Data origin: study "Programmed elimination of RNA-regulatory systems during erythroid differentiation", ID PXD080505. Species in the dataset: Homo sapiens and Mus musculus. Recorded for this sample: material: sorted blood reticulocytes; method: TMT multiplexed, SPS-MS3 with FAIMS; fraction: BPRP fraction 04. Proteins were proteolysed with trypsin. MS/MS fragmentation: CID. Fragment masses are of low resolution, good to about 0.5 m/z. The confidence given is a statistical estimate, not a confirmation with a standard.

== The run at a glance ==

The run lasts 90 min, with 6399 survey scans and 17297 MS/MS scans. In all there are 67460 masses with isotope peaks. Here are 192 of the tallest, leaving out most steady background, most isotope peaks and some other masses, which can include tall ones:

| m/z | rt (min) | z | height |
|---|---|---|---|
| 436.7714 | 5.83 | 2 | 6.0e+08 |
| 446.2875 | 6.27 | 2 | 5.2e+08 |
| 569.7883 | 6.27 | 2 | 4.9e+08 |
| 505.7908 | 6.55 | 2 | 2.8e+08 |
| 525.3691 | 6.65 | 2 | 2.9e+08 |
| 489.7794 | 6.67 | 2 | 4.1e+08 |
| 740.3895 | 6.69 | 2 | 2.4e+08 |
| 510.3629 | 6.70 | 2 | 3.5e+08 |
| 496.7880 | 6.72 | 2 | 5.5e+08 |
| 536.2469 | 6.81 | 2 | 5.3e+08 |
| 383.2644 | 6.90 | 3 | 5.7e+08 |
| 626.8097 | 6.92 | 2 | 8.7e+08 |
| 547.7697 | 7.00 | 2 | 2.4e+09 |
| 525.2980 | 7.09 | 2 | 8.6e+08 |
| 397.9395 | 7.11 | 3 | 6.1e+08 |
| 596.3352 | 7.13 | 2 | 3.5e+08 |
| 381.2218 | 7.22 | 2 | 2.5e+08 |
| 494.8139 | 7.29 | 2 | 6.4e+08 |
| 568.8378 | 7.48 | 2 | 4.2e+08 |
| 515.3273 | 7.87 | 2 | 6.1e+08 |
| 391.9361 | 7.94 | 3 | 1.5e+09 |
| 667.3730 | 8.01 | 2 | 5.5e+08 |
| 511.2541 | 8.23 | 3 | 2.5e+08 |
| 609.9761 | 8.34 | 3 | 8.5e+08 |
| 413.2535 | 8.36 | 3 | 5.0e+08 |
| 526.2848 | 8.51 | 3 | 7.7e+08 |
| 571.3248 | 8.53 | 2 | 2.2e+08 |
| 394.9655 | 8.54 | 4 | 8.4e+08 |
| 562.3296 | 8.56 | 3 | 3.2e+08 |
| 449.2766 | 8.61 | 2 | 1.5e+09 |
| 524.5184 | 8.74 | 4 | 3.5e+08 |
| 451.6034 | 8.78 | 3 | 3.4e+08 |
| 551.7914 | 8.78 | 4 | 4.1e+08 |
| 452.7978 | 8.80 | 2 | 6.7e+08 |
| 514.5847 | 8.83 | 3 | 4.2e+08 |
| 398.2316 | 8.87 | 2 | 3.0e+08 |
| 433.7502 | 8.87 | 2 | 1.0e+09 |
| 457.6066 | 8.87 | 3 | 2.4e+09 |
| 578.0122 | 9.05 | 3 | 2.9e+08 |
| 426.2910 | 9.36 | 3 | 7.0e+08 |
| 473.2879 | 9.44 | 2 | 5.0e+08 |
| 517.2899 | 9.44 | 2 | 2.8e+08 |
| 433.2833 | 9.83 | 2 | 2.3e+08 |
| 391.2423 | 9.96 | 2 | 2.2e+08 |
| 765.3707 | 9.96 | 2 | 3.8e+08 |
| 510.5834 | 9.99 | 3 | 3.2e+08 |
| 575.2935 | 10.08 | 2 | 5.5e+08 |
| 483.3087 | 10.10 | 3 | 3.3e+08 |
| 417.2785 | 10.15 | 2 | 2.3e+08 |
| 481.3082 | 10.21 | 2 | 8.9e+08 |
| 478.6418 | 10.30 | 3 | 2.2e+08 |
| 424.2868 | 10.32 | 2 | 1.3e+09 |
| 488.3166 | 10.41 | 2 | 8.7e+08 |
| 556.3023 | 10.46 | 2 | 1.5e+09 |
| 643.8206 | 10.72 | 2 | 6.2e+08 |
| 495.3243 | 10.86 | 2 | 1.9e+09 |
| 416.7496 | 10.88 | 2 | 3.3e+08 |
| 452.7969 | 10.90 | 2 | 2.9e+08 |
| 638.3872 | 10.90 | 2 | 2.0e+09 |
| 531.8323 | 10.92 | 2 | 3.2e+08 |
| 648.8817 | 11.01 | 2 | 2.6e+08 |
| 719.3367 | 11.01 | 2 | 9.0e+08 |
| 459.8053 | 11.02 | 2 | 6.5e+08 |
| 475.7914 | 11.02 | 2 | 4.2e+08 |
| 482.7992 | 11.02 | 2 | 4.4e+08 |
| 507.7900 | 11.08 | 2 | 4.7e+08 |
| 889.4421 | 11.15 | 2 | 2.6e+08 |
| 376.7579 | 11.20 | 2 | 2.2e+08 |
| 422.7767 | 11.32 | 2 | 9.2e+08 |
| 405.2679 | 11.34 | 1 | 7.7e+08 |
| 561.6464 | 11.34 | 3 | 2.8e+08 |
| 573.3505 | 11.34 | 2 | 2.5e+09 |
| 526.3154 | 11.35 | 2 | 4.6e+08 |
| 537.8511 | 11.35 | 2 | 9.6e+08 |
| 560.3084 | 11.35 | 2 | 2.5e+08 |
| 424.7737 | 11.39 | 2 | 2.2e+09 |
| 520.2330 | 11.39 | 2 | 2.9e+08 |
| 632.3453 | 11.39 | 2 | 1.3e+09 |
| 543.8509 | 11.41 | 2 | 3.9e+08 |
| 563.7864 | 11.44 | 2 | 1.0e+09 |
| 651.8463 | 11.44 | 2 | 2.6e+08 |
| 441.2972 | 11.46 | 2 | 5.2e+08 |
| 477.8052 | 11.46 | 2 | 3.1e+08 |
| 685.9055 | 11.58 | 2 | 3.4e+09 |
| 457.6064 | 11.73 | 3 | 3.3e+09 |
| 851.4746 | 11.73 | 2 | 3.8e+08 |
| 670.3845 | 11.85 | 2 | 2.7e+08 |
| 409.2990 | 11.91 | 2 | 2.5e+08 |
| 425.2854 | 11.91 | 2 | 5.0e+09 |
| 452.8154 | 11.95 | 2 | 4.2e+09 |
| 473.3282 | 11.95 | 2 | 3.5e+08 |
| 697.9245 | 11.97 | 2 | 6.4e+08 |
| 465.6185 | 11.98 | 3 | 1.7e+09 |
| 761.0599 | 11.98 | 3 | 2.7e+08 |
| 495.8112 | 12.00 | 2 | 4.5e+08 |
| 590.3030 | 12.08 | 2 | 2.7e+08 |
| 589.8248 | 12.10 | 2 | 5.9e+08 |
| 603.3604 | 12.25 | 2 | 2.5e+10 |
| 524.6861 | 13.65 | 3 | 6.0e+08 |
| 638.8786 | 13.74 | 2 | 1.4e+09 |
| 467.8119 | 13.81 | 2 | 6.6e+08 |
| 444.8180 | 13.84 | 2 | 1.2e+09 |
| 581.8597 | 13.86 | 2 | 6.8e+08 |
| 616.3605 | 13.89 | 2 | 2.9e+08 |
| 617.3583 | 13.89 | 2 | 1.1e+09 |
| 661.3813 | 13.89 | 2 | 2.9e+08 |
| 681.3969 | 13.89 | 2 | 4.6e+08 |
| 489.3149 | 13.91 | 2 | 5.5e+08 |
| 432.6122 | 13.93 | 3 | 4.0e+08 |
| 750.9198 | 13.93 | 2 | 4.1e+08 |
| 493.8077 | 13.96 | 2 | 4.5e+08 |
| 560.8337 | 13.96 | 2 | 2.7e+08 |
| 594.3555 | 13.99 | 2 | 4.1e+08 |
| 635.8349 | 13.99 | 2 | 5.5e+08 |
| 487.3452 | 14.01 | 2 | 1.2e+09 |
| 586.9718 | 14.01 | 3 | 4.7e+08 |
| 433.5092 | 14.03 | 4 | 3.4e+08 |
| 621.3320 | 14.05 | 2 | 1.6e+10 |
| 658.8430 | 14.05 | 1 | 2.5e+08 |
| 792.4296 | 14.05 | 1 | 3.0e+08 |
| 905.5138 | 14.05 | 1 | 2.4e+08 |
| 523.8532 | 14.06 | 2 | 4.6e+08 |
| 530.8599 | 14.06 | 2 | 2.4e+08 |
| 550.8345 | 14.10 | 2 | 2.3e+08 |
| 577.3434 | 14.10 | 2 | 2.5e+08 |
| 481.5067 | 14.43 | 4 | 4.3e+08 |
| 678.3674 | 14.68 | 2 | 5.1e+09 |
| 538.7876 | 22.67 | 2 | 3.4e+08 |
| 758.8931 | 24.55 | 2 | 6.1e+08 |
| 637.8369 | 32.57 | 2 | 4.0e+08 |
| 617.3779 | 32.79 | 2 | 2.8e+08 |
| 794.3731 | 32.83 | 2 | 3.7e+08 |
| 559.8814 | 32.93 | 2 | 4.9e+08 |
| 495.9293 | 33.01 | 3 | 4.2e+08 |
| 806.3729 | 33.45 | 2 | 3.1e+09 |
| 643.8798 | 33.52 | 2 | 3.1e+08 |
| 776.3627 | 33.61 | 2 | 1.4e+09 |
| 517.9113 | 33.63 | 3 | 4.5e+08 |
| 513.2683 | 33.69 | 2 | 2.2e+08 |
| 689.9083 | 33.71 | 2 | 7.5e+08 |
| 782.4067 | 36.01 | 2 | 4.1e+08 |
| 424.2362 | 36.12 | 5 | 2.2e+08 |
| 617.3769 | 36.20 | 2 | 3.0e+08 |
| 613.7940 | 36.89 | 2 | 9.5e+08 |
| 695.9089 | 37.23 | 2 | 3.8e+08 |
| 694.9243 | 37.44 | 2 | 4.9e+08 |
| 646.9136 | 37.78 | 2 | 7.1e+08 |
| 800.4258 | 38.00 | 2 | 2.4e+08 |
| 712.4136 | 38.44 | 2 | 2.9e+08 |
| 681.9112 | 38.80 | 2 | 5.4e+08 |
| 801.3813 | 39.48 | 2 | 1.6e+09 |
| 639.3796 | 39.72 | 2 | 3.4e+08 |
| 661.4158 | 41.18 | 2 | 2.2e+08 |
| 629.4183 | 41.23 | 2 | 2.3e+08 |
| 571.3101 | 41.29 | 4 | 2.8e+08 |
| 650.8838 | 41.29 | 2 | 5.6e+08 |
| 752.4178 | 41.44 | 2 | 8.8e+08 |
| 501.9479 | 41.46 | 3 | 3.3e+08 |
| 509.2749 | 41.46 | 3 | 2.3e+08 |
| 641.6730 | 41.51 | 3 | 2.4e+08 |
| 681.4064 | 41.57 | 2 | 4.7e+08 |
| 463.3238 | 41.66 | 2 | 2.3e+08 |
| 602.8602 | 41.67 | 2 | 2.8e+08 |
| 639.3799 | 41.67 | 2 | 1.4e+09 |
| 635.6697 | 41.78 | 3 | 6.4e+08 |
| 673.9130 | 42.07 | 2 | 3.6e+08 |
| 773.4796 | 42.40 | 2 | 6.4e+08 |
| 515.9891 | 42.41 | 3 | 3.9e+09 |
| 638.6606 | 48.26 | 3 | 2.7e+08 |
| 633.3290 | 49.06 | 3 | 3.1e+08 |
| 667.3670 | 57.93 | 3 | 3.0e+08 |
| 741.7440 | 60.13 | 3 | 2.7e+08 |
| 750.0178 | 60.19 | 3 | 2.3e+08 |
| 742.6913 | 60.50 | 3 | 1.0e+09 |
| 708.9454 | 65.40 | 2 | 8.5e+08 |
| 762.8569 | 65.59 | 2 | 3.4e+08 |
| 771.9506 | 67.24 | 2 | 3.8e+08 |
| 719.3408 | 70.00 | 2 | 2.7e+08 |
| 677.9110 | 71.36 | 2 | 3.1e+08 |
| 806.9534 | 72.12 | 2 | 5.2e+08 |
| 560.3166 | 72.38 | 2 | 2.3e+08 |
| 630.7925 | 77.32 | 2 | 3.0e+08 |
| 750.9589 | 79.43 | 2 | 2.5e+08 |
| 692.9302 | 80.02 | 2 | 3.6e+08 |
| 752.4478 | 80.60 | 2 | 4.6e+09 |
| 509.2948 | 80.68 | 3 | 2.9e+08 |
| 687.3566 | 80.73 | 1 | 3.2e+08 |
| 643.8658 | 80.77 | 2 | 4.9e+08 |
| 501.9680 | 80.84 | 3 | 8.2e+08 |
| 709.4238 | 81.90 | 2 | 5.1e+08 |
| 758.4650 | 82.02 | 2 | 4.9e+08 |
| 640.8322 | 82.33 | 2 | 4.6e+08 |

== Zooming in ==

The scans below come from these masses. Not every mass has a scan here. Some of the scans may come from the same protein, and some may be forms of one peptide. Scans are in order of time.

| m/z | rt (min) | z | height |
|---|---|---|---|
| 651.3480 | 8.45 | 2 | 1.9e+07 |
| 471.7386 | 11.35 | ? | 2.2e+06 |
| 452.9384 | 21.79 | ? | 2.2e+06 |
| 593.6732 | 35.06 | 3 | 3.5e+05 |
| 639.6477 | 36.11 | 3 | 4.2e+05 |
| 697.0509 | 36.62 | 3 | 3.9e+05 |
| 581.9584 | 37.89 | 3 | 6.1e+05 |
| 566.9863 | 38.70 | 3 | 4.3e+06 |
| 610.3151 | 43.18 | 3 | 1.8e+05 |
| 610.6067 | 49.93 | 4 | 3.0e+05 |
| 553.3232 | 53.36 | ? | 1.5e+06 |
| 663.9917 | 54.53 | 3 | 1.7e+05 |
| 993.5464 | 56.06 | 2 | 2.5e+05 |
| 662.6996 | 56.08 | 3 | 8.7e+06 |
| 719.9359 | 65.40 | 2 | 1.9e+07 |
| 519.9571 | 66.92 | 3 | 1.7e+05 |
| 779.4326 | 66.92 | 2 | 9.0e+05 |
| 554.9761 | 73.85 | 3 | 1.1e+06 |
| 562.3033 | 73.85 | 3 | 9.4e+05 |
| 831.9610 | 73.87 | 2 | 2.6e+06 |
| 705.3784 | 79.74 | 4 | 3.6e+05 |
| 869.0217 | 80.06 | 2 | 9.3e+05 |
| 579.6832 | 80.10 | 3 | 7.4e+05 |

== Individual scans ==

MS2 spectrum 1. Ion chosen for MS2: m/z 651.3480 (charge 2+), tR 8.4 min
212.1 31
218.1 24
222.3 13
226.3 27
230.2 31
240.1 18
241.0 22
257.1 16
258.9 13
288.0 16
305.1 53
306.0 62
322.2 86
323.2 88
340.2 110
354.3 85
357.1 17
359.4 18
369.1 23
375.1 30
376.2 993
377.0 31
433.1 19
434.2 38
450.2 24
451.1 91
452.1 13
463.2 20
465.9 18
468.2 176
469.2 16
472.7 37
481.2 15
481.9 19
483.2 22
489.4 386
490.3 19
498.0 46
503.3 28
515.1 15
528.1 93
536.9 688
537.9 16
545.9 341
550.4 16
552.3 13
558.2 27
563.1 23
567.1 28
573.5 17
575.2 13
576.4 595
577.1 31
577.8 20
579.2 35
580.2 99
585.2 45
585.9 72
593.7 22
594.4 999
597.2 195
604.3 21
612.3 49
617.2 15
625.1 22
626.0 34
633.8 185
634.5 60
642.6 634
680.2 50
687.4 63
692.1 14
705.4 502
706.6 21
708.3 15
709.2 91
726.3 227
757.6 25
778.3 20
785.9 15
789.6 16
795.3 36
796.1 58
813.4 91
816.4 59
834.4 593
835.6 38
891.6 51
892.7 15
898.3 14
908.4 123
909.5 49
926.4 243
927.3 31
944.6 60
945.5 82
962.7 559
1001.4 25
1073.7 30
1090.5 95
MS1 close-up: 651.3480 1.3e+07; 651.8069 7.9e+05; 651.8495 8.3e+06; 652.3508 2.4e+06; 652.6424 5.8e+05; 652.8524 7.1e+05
Top candidate: NPQQEESLK[+229.1629]
Reliability: very strong, 99%
Ion assignments: b2 212.1 | b3-18 322.2 | b3-17 323.2 | b3 340.2 | y1 376.2 | b4-18 450.2 | b4-17 451.1 | b4-17+i 452.1 | b4 468.2 | b4+i 469.2 | y2 489.4 | y2+i 490.3 | y7^2 545.9 | y3 576.4 | b5-18 579.2 | b5-17 580.2 | y8^2 594.4 | b5 597.2 | parent-18^2 642.6 | y4-18 687.4 | y4 705.4 | y4+i 706.6 | b6-17 709.2 | b6 726.3 | b7-18 795.3 | b7 813.4 | y5-18 816.4 | y5 834.4 | b8-18 908.4 | b8 926.4 | b8+i 927.3 | y6-18 944.6 | y6-17 945.5 | y6 962.7 | y7 1090.5

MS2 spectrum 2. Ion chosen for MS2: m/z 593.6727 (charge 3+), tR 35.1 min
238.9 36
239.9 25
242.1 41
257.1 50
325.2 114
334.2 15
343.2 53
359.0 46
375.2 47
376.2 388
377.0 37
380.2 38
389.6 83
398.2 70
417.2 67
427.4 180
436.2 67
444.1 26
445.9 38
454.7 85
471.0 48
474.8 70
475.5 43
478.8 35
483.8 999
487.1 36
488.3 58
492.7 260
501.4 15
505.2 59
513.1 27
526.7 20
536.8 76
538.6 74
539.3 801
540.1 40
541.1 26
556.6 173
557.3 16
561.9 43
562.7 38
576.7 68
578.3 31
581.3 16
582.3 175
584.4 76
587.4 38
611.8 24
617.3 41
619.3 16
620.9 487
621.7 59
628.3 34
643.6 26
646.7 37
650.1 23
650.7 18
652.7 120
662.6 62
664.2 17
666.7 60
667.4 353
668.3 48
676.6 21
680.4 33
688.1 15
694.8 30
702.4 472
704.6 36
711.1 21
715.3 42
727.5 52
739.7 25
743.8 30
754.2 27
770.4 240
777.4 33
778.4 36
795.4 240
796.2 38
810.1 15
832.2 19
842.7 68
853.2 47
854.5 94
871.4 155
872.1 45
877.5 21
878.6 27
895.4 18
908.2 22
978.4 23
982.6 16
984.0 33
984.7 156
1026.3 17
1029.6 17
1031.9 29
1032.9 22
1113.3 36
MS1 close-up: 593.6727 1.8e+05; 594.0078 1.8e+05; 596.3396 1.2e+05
Top candidate: [+229.1629]-EQPSVTLQQYK[+229.1629]
Reliability: very strong, 99%
Ion assignments: y1 376.2 | b6-18^2 427.4 | y5^2 454.7 | b7-18^2 483.8 | b7^2 492.7 | y6^2 505.2 | y2 539.3 | b8^2 556.6 | b3 584.4 | b9^2 620.9 | y3 667.4 | y3+i 668.3 | b10^2 702.4 | b5 770.4 | y4-18 777.4 | y4-17 778.4 | y4 795.4 | y4+i 796.2 | b6 871.4 | b7 984.7

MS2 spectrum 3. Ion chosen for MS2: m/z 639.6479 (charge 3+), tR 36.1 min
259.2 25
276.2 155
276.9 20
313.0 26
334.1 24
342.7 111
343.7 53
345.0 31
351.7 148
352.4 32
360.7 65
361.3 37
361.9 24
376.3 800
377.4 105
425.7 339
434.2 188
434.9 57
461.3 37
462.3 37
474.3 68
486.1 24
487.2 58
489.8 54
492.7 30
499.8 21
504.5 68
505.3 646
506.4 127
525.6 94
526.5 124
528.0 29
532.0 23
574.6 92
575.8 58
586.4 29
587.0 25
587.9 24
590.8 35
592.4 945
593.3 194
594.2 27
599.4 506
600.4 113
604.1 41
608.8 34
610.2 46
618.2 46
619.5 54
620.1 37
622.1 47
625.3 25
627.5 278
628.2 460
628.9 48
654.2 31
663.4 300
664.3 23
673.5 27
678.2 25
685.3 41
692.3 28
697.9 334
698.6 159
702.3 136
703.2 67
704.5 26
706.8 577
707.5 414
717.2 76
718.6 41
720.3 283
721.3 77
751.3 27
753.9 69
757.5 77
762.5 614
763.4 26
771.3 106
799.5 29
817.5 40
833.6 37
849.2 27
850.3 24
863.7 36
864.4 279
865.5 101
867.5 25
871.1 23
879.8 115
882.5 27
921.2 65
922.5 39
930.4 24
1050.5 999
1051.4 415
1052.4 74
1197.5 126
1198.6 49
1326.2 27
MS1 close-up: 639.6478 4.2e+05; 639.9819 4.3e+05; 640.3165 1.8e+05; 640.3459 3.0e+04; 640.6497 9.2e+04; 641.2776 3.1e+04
Top candidate: [+229.1629]-EGADDFGEFQSEK[+229.1629]
Reliability: very strong, 99%
Ion assignments: y1 376.3 | y1+i 377.4 | y5^2 434.2 | b3 487.2 | y2 505.3 | y2+i 506.4 | b8^2 525.6 | y3 592.4 | y3+i 593.3 | b9^2 599.4 | b10^2 663.4 | b11-18^2 697.9 | b11^2 706.8 | b5 717.2 | b12-18^2 762.5 | b6 864.4 | b6+i 865.5 | y5 867.5 | b8 1050.5 | b8+i 1051.4 | b9 1197.5 | b9+i 1198.6

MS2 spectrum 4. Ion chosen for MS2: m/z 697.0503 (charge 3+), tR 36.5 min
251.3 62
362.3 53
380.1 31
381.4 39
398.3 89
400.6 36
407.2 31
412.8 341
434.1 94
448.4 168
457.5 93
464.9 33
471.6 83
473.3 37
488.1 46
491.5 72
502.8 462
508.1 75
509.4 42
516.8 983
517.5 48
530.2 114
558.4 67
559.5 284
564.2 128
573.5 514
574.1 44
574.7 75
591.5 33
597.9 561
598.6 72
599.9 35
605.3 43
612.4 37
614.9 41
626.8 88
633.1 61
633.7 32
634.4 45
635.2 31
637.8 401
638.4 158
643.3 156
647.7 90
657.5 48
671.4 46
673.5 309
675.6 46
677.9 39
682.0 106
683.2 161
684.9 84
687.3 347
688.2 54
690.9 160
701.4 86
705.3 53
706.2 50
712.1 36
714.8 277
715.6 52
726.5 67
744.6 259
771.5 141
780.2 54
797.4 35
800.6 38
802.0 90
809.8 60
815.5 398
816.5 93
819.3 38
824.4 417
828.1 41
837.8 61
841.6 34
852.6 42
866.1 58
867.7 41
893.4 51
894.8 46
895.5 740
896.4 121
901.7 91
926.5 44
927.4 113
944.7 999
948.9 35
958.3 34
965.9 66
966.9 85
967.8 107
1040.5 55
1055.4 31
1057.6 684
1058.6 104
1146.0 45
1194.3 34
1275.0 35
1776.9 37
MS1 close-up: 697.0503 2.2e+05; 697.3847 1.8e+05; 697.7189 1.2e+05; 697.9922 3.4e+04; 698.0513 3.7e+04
Top candidate: [+229.1629]-LQSEHAHLEATINQLR
Reliability: very strong, 99%
Ion assignments: y3-18 398.3 | b5^2 412.8 | b6^2 448.4 | b2 471.6 | b7^2 516.8 | y4 530.2 | b3 558.4 | b8-18^2 564.2 | b8^2 573.5 | y10^2 597.9 | b9^2 637.8 | y5 643.3 | b10^2 673.5 | b4 687.3 | b4+i 688.2 | b11-18^2 714.8 | y6-18 726.5 | y6 744.6 | b12-18^2 771.5 | y7-18 797.4 | y7 815.5 | y7+i 816.5 | b5 824.4 | b6 895.5 | b6+i 896.4 | b14^2 901.7 | y8-17 927.4 | y8 944.7 | b15^2 958.3 | y9 1057.6 | y9+i 1058.6

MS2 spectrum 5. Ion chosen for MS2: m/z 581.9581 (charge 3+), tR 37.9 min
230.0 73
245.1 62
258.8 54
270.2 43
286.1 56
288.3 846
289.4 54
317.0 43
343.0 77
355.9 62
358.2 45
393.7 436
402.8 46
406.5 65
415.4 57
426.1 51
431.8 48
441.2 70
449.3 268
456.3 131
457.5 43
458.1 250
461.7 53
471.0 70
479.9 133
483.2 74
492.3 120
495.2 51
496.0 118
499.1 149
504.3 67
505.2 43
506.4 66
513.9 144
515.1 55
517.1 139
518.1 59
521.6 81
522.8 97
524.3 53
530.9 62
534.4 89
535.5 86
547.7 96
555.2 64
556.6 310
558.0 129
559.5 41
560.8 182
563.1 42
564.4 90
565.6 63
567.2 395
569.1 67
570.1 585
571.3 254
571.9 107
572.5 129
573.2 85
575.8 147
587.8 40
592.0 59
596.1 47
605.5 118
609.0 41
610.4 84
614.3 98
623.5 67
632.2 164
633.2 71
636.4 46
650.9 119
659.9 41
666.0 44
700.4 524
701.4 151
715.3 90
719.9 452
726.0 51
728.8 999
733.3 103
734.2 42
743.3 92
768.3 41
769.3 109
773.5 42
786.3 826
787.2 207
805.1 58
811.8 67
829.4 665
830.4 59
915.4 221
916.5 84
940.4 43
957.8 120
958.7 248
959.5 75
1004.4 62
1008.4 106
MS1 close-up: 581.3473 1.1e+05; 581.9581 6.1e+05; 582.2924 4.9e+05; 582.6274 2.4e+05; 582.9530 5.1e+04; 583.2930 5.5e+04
Top candidate: [+229.1629]-LLDEEEAT[-18.0106]DNDLR
Reliability: moderate, 75%
Other candidates: [+229.1629]-LLDEEEATD[-18.0106]NDLR (very weak, 5%)
Localization is not certain.
Ion assignments (top candidate): y2-18 270.2 | y2 288.3 | y6^2 358.2 | y7^2 393.7 | b2 456.3 | b2+i 457.5 | y8^2 458.1 | b6^2 479.9 | y4 517.1 | y4+i 518.1 | y9^2 522.8 | b8-18^2 547.7 | b8^2 556.6 | b9-18^2 605.5 | b9^2 or y5-18 614.3 | y5 632.2 | y5+i 633.2 | b4 700.4 | y6 715.3 | b11-18^2 719.9 | b11^2 728.8 | y7 786.3 | y7+i 787.2 | b5 829.4 | b5+i 830.4 | y8 915.4 | y8+i 916.5 | b6-18 940.4

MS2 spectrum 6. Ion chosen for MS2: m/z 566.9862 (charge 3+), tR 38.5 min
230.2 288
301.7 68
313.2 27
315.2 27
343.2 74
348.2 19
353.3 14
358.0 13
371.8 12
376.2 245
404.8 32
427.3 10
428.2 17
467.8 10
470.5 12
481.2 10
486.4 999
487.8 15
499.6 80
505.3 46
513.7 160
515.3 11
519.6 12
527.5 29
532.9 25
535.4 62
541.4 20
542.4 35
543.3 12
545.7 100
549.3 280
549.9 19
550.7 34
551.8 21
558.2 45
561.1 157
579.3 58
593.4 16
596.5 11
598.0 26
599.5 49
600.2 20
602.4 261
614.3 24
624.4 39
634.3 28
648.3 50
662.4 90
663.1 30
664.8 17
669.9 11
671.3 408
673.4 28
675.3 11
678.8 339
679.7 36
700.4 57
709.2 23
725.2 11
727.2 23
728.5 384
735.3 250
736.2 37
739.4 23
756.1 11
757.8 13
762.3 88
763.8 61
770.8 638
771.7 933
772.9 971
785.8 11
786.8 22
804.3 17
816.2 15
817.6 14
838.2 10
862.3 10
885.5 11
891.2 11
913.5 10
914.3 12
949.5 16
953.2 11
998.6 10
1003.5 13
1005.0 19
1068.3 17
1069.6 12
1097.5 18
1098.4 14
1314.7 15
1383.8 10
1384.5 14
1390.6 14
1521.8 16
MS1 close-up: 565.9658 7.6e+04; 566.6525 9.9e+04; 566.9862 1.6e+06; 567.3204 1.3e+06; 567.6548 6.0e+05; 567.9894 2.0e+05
Top candidate: unidentified

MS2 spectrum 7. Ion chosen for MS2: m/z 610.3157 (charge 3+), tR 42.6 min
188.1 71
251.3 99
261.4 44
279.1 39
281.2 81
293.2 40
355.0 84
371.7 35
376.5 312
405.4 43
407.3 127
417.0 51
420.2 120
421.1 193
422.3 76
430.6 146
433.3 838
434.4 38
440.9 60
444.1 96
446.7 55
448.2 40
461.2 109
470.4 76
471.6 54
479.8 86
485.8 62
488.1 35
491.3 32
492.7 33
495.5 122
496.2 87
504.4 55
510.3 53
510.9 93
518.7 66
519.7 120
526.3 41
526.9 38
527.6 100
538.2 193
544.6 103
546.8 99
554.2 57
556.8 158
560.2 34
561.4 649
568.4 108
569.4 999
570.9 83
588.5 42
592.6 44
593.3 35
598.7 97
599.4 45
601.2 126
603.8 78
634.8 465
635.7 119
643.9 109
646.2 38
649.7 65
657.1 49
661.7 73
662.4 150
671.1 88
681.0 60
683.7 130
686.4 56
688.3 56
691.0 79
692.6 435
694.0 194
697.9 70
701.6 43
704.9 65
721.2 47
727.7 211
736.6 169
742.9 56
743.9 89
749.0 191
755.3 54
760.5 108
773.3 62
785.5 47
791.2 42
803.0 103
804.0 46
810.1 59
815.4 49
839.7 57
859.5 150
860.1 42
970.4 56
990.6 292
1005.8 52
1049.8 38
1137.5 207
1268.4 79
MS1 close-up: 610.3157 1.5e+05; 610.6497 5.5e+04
Top candidate: [+229.1629]-EADNTVMFMQGK[+229.1629]
Reliability: very strong, 99%
Ion assignments: y3^2 281.2 | y1 376.5 | b6^2 or b2 430.6 | y2 433.3 | y2+i 434.4 | y6^2 485.8 | b7^2 496.2 | y3 561.4 | b8^2 569.4 | b9^2 634.8 | y4 692.6 | b5 760.5 | y5 839.7 | b6 859.5 | b7 990.6 | b8 1137.5

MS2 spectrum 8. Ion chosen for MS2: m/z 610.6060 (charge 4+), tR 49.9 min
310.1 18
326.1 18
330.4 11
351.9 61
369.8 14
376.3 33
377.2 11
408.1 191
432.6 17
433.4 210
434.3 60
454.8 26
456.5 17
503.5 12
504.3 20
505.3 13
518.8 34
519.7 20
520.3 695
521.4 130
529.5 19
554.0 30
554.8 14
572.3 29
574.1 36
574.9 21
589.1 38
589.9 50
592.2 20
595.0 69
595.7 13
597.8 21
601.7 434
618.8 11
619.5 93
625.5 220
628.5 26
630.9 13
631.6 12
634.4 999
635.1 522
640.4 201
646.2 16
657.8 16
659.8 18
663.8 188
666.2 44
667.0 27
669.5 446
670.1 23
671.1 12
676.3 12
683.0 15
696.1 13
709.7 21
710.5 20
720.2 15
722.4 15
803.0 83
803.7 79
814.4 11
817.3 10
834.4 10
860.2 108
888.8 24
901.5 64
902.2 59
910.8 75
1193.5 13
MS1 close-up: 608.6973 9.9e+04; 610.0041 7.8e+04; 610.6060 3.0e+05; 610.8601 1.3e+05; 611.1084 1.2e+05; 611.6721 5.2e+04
Top candidate: [+229.1629]-NLK[+229.1629]PPPPESWNTVSGK[+229.1629] as its M+1 isotope
Reliability: very strong, 99%
Ion assignments: y1 376.3 | y1+i 377.2 | b3^2 408.1 | y2 433.4 | y2+i 434.3 | y3 520.3 | y3+i 521.4 | b7^2 601.7 | y4 619.5 | b10^2 803.0 | b11^2 860.2 | b12^2 910.8

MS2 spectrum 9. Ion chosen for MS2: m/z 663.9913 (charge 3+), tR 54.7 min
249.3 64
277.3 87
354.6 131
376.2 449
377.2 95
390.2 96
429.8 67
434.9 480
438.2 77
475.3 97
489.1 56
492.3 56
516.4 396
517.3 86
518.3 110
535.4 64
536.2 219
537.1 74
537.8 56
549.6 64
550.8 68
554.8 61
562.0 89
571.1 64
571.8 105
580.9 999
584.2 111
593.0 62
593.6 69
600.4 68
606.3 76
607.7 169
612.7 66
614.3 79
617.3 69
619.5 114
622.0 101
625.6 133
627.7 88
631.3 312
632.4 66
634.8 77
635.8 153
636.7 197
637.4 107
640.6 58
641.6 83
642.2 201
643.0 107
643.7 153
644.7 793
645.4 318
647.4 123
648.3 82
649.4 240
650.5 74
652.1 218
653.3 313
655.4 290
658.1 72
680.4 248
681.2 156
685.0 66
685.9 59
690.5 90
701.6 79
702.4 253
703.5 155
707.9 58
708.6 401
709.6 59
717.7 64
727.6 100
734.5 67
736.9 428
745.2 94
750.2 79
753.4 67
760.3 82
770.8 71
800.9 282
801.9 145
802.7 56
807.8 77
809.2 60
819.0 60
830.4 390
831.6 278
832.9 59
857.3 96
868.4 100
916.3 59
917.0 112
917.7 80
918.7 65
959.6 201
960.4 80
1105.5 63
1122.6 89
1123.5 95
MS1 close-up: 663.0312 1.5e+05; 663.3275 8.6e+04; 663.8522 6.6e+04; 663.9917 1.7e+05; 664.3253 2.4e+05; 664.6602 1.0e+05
Top candidate: YILQLAQEYC[+57.0215]GDC[+57.0215]K[+229.1629]
Reliability: very strong, 99%
Ion assignments: y4^2 354.6 | y1 376.2 | y1+i 377.2 | b3 390.2 | y5^2 434.9 | y6^2 516.4 | b4 518.3 | y2 536.2 | y2+i 537.1 | b9^2 562.0 | y7-18^2 571.8 | y7^2 580.9 | b5-17 614.3 | b5 631.3 | b5+i 632.4 | y8-18^2 635.8 | y8^2 644.7 | y9^2 680.4 | b6 702.4 | y10^2 736.9 | y11^2 800.9 | b13^2 807.8 | b7 830.4 | y12^2 857.3 | y5 868.4 | b8 959.6 | b8+i 960.4 | b9-17 1105.5 | b9 1122.6

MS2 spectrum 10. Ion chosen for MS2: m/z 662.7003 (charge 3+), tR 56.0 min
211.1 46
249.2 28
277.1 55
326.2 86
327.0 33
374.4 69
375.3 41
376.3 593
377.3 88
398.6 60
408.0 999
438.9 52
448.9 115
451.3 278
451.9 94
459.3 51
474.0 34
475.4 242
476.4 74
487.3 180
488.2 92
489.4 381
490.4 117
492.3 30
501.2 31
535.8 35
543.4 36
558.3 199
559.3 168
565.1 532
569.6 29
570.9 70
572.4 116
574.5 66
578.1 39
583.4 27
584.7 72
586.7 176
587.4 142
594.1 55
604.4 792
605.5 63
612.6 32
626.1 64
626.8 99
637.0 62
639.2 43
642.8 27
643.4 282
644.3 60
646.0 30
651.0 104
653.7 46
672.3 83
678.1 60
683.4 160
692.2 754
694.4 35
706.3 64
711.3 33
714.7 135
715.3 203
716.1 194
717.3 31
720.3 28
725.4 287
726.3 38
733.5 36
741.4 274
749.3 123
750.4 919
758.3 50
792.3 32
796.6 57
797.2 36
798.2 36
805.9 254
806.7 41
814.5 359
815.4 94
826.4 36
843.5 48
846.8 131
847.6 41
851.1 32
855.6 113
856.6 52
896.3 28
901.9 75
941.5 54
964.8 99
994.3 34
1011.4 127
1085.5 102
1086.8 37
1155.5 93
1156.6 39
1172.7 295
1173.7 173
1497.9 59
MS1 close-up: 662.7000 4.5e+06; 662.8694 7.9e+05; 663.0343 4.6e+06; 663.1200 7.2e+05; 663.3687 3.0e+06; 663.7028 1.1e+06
Top candidate: LYPIANGNNQSPIDIK[+229.1629]
Reliability: very strong, 99%
Ion assignments: a2 249.2 | b2 277.1 | y1 376.3 | y1+i 377.3 | y5^2 408.0 | y6^2 451.3 | a4 459.3 | b4 487.3 | y2 489.4 | y2+i 490.4 | b10^2 543.4 | b5 558.3 | y8^2 572.4 | b11^2 586.7 | y3 604.4 | y3+i 605.5 | b6 672.3 | b13^2 692.2 | y11^2 715.3 | y12-18^2 741.4 | b14^2 749.3 | y12^2 750.4 | y5-18 796.6 | b15^2 805.9 | y5 814.5 | y5+i 815.4 | b8-17 826.4 | b8 843.5 | y14^2 855.6 | b10 1085.5 | b11 1172.7 | b11+i 1173.7

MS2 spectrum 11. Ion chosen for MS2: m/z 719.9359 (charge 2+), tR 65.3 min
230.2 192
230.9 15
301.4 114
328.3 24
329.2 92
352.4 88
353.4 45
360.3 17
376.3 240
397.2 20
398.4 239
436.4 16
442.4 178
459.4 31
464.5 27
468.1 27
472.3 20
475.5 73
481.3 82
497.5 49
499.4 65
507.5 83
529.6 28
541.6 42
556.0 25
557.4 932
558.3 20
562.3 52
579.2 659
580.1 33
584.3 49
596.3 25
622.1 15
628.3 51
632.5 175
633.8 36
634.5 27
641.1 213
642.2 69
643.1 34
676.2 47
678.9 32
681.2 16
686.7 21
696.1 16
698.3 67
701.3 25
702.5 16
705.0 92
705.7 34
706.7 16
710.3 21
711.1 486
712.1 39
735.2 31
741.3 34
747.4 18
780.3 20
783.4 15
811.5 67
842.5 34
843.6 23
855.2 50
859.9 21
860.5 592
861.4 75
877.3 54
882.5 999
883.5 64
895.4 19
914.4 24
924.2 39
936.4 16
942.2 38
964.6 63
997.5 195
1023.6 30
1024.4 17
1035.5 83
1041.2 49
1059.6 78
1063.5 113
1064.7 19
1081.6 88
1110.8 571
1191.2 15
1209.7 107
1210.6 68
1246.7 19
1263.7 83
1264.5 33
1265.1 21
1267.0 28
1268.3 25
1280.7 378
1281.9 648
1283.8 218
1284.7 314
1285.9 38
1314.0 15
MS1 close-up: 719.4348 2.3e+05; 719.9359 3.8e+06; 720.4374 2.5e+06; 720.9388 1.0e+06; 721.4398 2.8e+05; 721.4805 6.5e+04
Top candidate: unknown

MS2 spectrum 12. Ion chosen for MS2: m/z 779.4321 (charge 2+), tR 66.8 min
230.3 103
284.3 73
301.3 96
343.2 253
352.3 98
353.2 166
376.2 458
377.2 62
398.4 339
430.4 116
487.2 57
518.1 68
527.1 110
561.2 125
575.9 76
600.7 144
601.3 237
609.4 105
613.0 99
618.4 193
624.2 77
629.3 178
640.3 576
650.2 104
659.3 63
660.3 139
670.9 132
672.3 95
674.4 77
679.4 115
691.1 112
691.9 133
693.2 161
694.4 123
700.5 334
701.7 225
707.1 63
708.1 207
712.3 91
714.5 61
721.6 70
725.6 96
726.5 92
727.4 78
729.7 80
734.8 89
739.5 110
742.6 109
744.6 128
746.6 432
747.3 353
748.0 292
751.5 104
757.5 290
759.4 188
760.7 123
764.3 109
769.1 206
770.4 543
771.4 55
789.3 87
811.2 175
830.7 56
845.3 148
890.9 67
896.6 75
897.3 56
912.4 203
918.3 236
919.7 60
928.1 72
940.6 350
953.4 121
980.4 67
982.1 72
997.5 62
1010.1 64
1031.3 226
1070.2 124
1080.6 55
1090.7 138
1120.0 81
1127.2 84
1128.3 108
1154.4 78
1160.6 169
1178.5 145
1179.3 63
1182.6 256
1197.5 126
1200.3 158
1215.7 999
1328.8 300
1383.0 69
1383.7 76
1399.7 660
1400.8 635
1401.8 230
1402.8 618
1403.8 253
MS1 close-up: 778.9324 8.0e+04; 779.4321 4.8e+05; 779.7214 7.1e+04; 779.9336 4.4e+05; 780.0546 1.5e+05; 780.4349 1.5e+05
Top candidate: [+229.1629]-ISMVEELEK[+229.1629] plus a sodium ion in place of a proton (+21.982 Da), site not determined
Reliability: strong, 90%
Ion assignments: b1 343.2 | y1 376.2 | y1+i 377.2 | b2 430.4 | y2 527.1 | b3 561.2 | y3 640.3 | b4 660.3 | parent-18^2 770.4 | b5 789.3 | b6 918.3 | y6-17 980.4 | y6 997.5 | b7 1031.3 | b8 1182.6 | y8 1215.7

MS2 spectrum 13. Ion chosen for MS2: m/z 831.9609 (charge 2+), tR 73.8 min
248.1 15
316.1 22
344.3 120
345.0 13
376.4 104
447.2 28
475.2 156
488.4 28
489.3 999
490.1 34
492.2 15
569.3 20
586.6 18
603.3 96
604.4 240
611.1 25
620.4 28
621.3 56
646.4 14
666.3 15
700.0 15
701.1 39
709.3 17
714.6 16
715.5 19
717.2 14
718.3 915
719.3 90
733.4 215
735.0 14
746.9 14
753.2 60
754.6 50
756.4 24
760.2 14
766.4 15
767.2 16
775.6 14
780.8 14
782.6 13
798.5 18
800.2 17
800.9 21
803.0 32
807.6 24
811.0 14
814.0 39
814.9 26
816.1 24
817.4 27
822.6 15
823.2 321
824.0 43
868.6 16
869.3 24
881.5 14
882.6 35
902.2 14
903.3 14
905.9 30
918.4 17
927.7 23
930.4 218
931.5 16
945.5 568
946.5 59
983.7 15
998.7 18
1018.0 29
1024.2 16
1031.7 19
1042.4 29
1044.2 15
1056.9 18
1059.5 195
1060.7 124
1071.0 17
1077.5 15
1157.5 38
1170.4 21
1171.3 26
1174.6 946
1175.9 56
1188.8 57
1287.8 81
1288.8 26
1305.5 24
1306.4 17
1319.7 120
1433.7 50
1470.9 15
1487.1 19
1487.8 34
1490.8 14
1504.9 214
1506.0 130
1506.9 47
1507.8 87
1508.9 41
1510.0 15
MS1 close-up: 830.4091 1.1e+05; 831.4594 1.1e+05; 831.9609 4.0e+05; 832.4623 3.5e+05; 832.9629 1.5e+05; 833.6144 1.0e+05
Top candidate: [+229.1629]-NMQDLVEDLK[+229.1629]
Reliability: very strong, 99%
Ion assignments: a1 316.1 | b1 344.3 | y1 376.4 | a2 447.2 | b2 475.2 | y2 489.3 | b3 603.3 | y3 604.4 | b4 718.3 | b4+i 719.3 | y4 733.4 | parent-18^2 823.2 | y6-18 927.7 | b6 930.4 | b6+i 931.5 | y6 945.5 | y6+i 946.5 | b7 1059.5 | b8-17 1157.5 | b8 1174.6 | y8 1188.8 | b9 1287.8 | b9+i 1288.8 | y9 1319.7

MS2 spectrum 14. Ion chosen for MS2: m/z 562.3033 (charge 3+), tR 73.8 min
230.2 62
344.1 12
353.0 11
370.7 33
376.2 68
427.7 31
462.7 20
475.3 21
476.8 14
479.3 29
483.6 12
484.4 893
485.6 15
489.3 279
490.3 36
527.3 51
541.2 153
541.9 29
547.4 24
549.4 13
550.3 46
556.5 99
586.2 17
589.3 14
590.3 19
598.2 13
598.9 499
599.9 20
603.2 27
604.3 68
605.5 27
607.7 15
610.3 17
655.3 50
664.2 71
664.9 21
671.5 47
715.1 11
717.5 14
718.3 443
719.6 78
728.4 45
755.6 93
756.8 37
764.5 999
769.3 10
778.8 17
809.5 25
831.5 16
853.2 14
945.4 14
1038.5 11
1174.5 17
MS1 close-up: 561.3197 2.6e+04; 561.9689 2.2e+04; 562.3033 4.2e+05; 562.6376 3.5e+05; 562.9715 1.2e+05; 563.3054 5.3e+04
Compared with scan 13, this peptide measures about 21.98 Da heavier. The peaks in common include that scan's b3, b4, y1, y2 and y3. Moved by the same mass: that scan's y4 to 755.6.
Top candidate: [+229.1629]-NMQDLVEDLK[+229.1629] with a sodium ion in place of a proton (+21.982 Da); the site is not settled
Reliability: strong, 90%
Ion assignments: y1 376.2 | y5^2 427.7 | y6^2 484.4 | y2 489.3 | y2+i 490.3 | b7^2 541.2 | y7^2 541.9 | parent-18^3 556.5 | b8^2 598.9 | b3 603.2 | y3 604.3 | b9^2 655.3 | y9^2 671.5 | b4 718.3 | y4 755.6

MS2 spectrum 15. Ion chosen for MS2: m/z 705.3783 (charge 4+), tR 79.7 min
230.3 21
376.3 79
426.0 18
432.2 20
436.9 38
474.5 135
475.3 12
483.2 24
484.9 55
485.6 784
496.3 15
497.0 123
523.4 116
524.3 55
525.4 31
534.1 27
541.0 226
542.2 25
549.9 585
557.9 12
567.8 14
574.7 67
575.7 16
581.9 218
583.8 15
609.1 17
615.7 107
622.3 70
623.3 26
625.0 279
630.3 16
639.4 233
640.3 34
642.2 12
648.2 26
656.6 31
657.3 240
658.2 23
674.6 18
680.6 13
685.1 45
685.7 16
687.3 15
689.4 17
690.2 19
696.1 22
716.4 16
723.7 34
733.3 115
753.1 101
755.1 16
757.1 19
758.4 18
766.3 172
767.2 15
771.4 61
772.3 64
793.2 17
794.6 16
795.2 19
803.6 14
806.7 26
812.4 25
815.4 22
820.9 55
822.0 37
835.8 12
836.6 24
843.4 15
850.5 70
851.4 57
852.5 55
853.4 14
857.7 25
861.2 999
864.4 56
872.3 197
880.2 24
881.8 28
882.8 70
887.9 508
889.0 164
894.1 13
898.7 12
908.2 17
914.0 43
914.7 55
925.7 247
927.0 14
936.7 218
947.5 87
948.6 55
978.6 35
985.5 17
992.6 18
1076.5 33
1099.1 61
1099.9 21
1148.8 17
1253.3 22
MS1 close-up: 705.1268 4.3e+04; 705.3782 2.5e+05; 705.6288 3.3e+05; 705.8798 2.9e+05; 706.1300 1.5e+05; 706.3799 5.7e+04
Top candidate: [+229.1629]-EK[+229.1629]FEGVELNTDEPPMVFK[+229.1629] with a sodium ion in place of a proton (+21.982 Da) (unlocalised)
Reliability: strong, 90%
Ion assignments: y1 376.3 | y6^2 474.5 | b4^2 497.0 | y2 523.4 | y7^2 549.9 | y3 622.3 | y3+i 623.3 | b7^2 639.4 | b9^2 753.1 | y11^2 771.4 | y5 850.5 | b11^2 861.2 | y14^2 914.0 | b12^2 936.7 | y6 947.5 | y6+i 948.6 | y15^2 978.6 | b15^2 1099.1

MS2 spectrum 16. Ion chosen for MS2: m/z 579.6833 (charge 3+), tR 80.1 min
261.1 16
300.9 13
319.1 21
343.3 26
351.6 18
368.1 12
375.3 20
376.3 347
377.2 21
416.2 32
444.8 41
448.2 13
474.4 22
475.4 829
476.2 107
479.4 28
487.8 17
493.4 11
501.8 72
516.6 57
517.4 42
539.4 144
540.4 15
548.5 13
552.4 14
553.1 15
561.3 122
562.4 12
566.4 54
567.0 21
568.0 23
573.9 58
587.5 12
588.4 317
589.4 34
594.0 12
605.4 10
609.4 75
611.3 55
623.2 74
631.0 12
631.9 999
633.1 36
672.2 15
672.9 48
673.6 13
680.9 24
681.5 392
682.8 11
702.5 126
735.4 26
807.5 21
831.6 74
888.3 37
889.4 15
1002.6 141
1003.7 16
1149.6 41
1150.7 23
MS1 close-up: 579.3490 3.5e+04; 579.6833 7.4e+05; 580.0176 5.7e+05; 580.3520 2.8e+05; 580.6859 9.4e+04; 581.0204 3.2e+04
Top candidate: [+229.1629]-LPVYEGNFIVK[+229.1629]
Reliability: very strong, 99%
Ion assignments: b1 343.3 | y1 376.3 | y1+i 377.2 | y2 475.4 | y2+i 476.2 | b7^2 501.8 | b3 539.4 | b3+i 540.4 | b8-18^2 566.4 | parent-18^3 573.9 | y3 588.4 | y3+i 589.4 | b9^2 631.9 | b10^2 681.5 | b4 702.5 | y4 735.4 | b5 831.6 | b7 1002.6 | b7+i 1003.7 | b8 1149.6 | b8+i 1150.7

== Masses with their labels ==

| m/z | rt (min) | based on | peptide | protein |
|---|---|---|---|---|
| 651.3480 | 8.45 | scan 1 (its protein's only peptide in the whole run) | NPQQEESLK[+229.1629] | Bag2 (rests on one peptide) |
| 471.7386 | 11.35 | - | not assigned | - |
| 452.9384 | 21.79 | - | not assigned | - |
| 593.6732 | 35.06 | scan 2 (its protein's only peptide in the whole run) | [+229.1629]-EQPSVTLQQYK[+229.1629] | Thada (rests on one peptide) |
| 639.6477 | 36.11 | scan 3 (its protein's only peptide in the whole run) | [+229.1629]-EGADDFGEFQSEK[+229.1629] | Synrg (rests on one peptide) |
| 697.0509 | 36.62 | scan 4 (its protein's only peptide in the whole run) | [+229.1629]-LQSEHAHLEATINQLR | Eea1 (rests on one peptide) |
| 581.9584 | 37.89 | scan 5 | [+229.1629]-LLDEEEAT[-18.0106]DNDLR (site uncertain) | Pdcd6ip |
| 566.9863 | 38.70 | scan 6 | not assigned | - |
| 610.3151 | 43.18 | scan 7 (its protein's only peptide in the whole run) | [+229.1629]-EADNTVMFMQGK[+229.1629] | Chuk (rests on one peptide) |
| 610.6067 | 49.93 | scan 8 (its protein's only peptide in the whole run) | [+229.1629]-NLK[+229.1629]PPPPESWNTVSGK[+229.1629] as its M+1 isotope | Otud4 (rests on one peptide) |
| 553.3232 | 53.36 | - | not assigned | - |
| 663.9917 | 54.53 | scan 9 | YILQLAQEYC[+57.0215]GDC[+57.0215]K[+229.1629] | Ubr4 |
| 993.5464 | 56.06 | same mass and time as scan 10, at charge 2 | LYPIANGNNQSPIDIK[+229.1629] | Ca1 |
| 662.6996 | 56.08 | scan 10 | LYPIANGNNQSPIDIK[+229.1629] | Ca1 |
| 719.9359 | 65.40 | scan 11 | not assigned | - |
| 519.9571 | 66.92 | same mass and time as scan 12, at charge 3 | [+229.1629]-ISMVEELEK[+229.1629] + a sodium ion in place of a proton (+21.982 Da) (site open) | Kars1 |
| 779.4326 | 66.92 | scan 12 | [+229.1629]-ISMVEELEK[+229.1629] and a sodium ion in place of a proton (+21.982 Da), position not fixed by the fragments | Kars1 |
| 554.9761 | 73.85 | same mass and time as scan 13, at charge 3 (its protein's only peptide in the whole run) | [+229.1629]-NMQDLVEDLK[+229.1629] | KRT6C of Homo sapiens (or a close relative), a contaminant (rests on one peptide) |
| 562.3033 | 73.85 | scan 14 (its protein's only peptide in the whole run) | [+229.1629]-NMQDLVEDLK[+229.1629] + a sodium ion in place of a proton (+21.982 Da) (site open) | KRT6C of Homo sapiens (or a close relative), a contaminant (rests on one peptide) |
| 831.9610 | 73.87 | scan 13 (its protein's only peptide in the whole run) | [+229.1629]-NMQDLVEDLK[+229.1629] | KRT6C of Homo sapiens (or a close relative), a contaminant (rests on one peptide) |
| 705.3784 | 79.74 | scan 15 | [+229.1629]-EK[+229.1629]FEGVELNTDEPPMVFK[+229.1629] and a sodium ion in place of a proton (+21.982 Da), position not fixed by the fragments | Usp14 |
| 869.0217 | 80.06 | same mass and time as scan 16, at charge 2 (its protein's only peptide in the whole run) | [+229.1629]-LPVYEGNFIVK[+229.1629] | Man2b1 (rests on one peptide) |
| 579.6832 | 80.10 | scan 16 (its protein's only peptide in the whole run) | [+229.1629]-LPVYEGNFIVK[+229.1629] | Man2b1 (rests on one peptide) |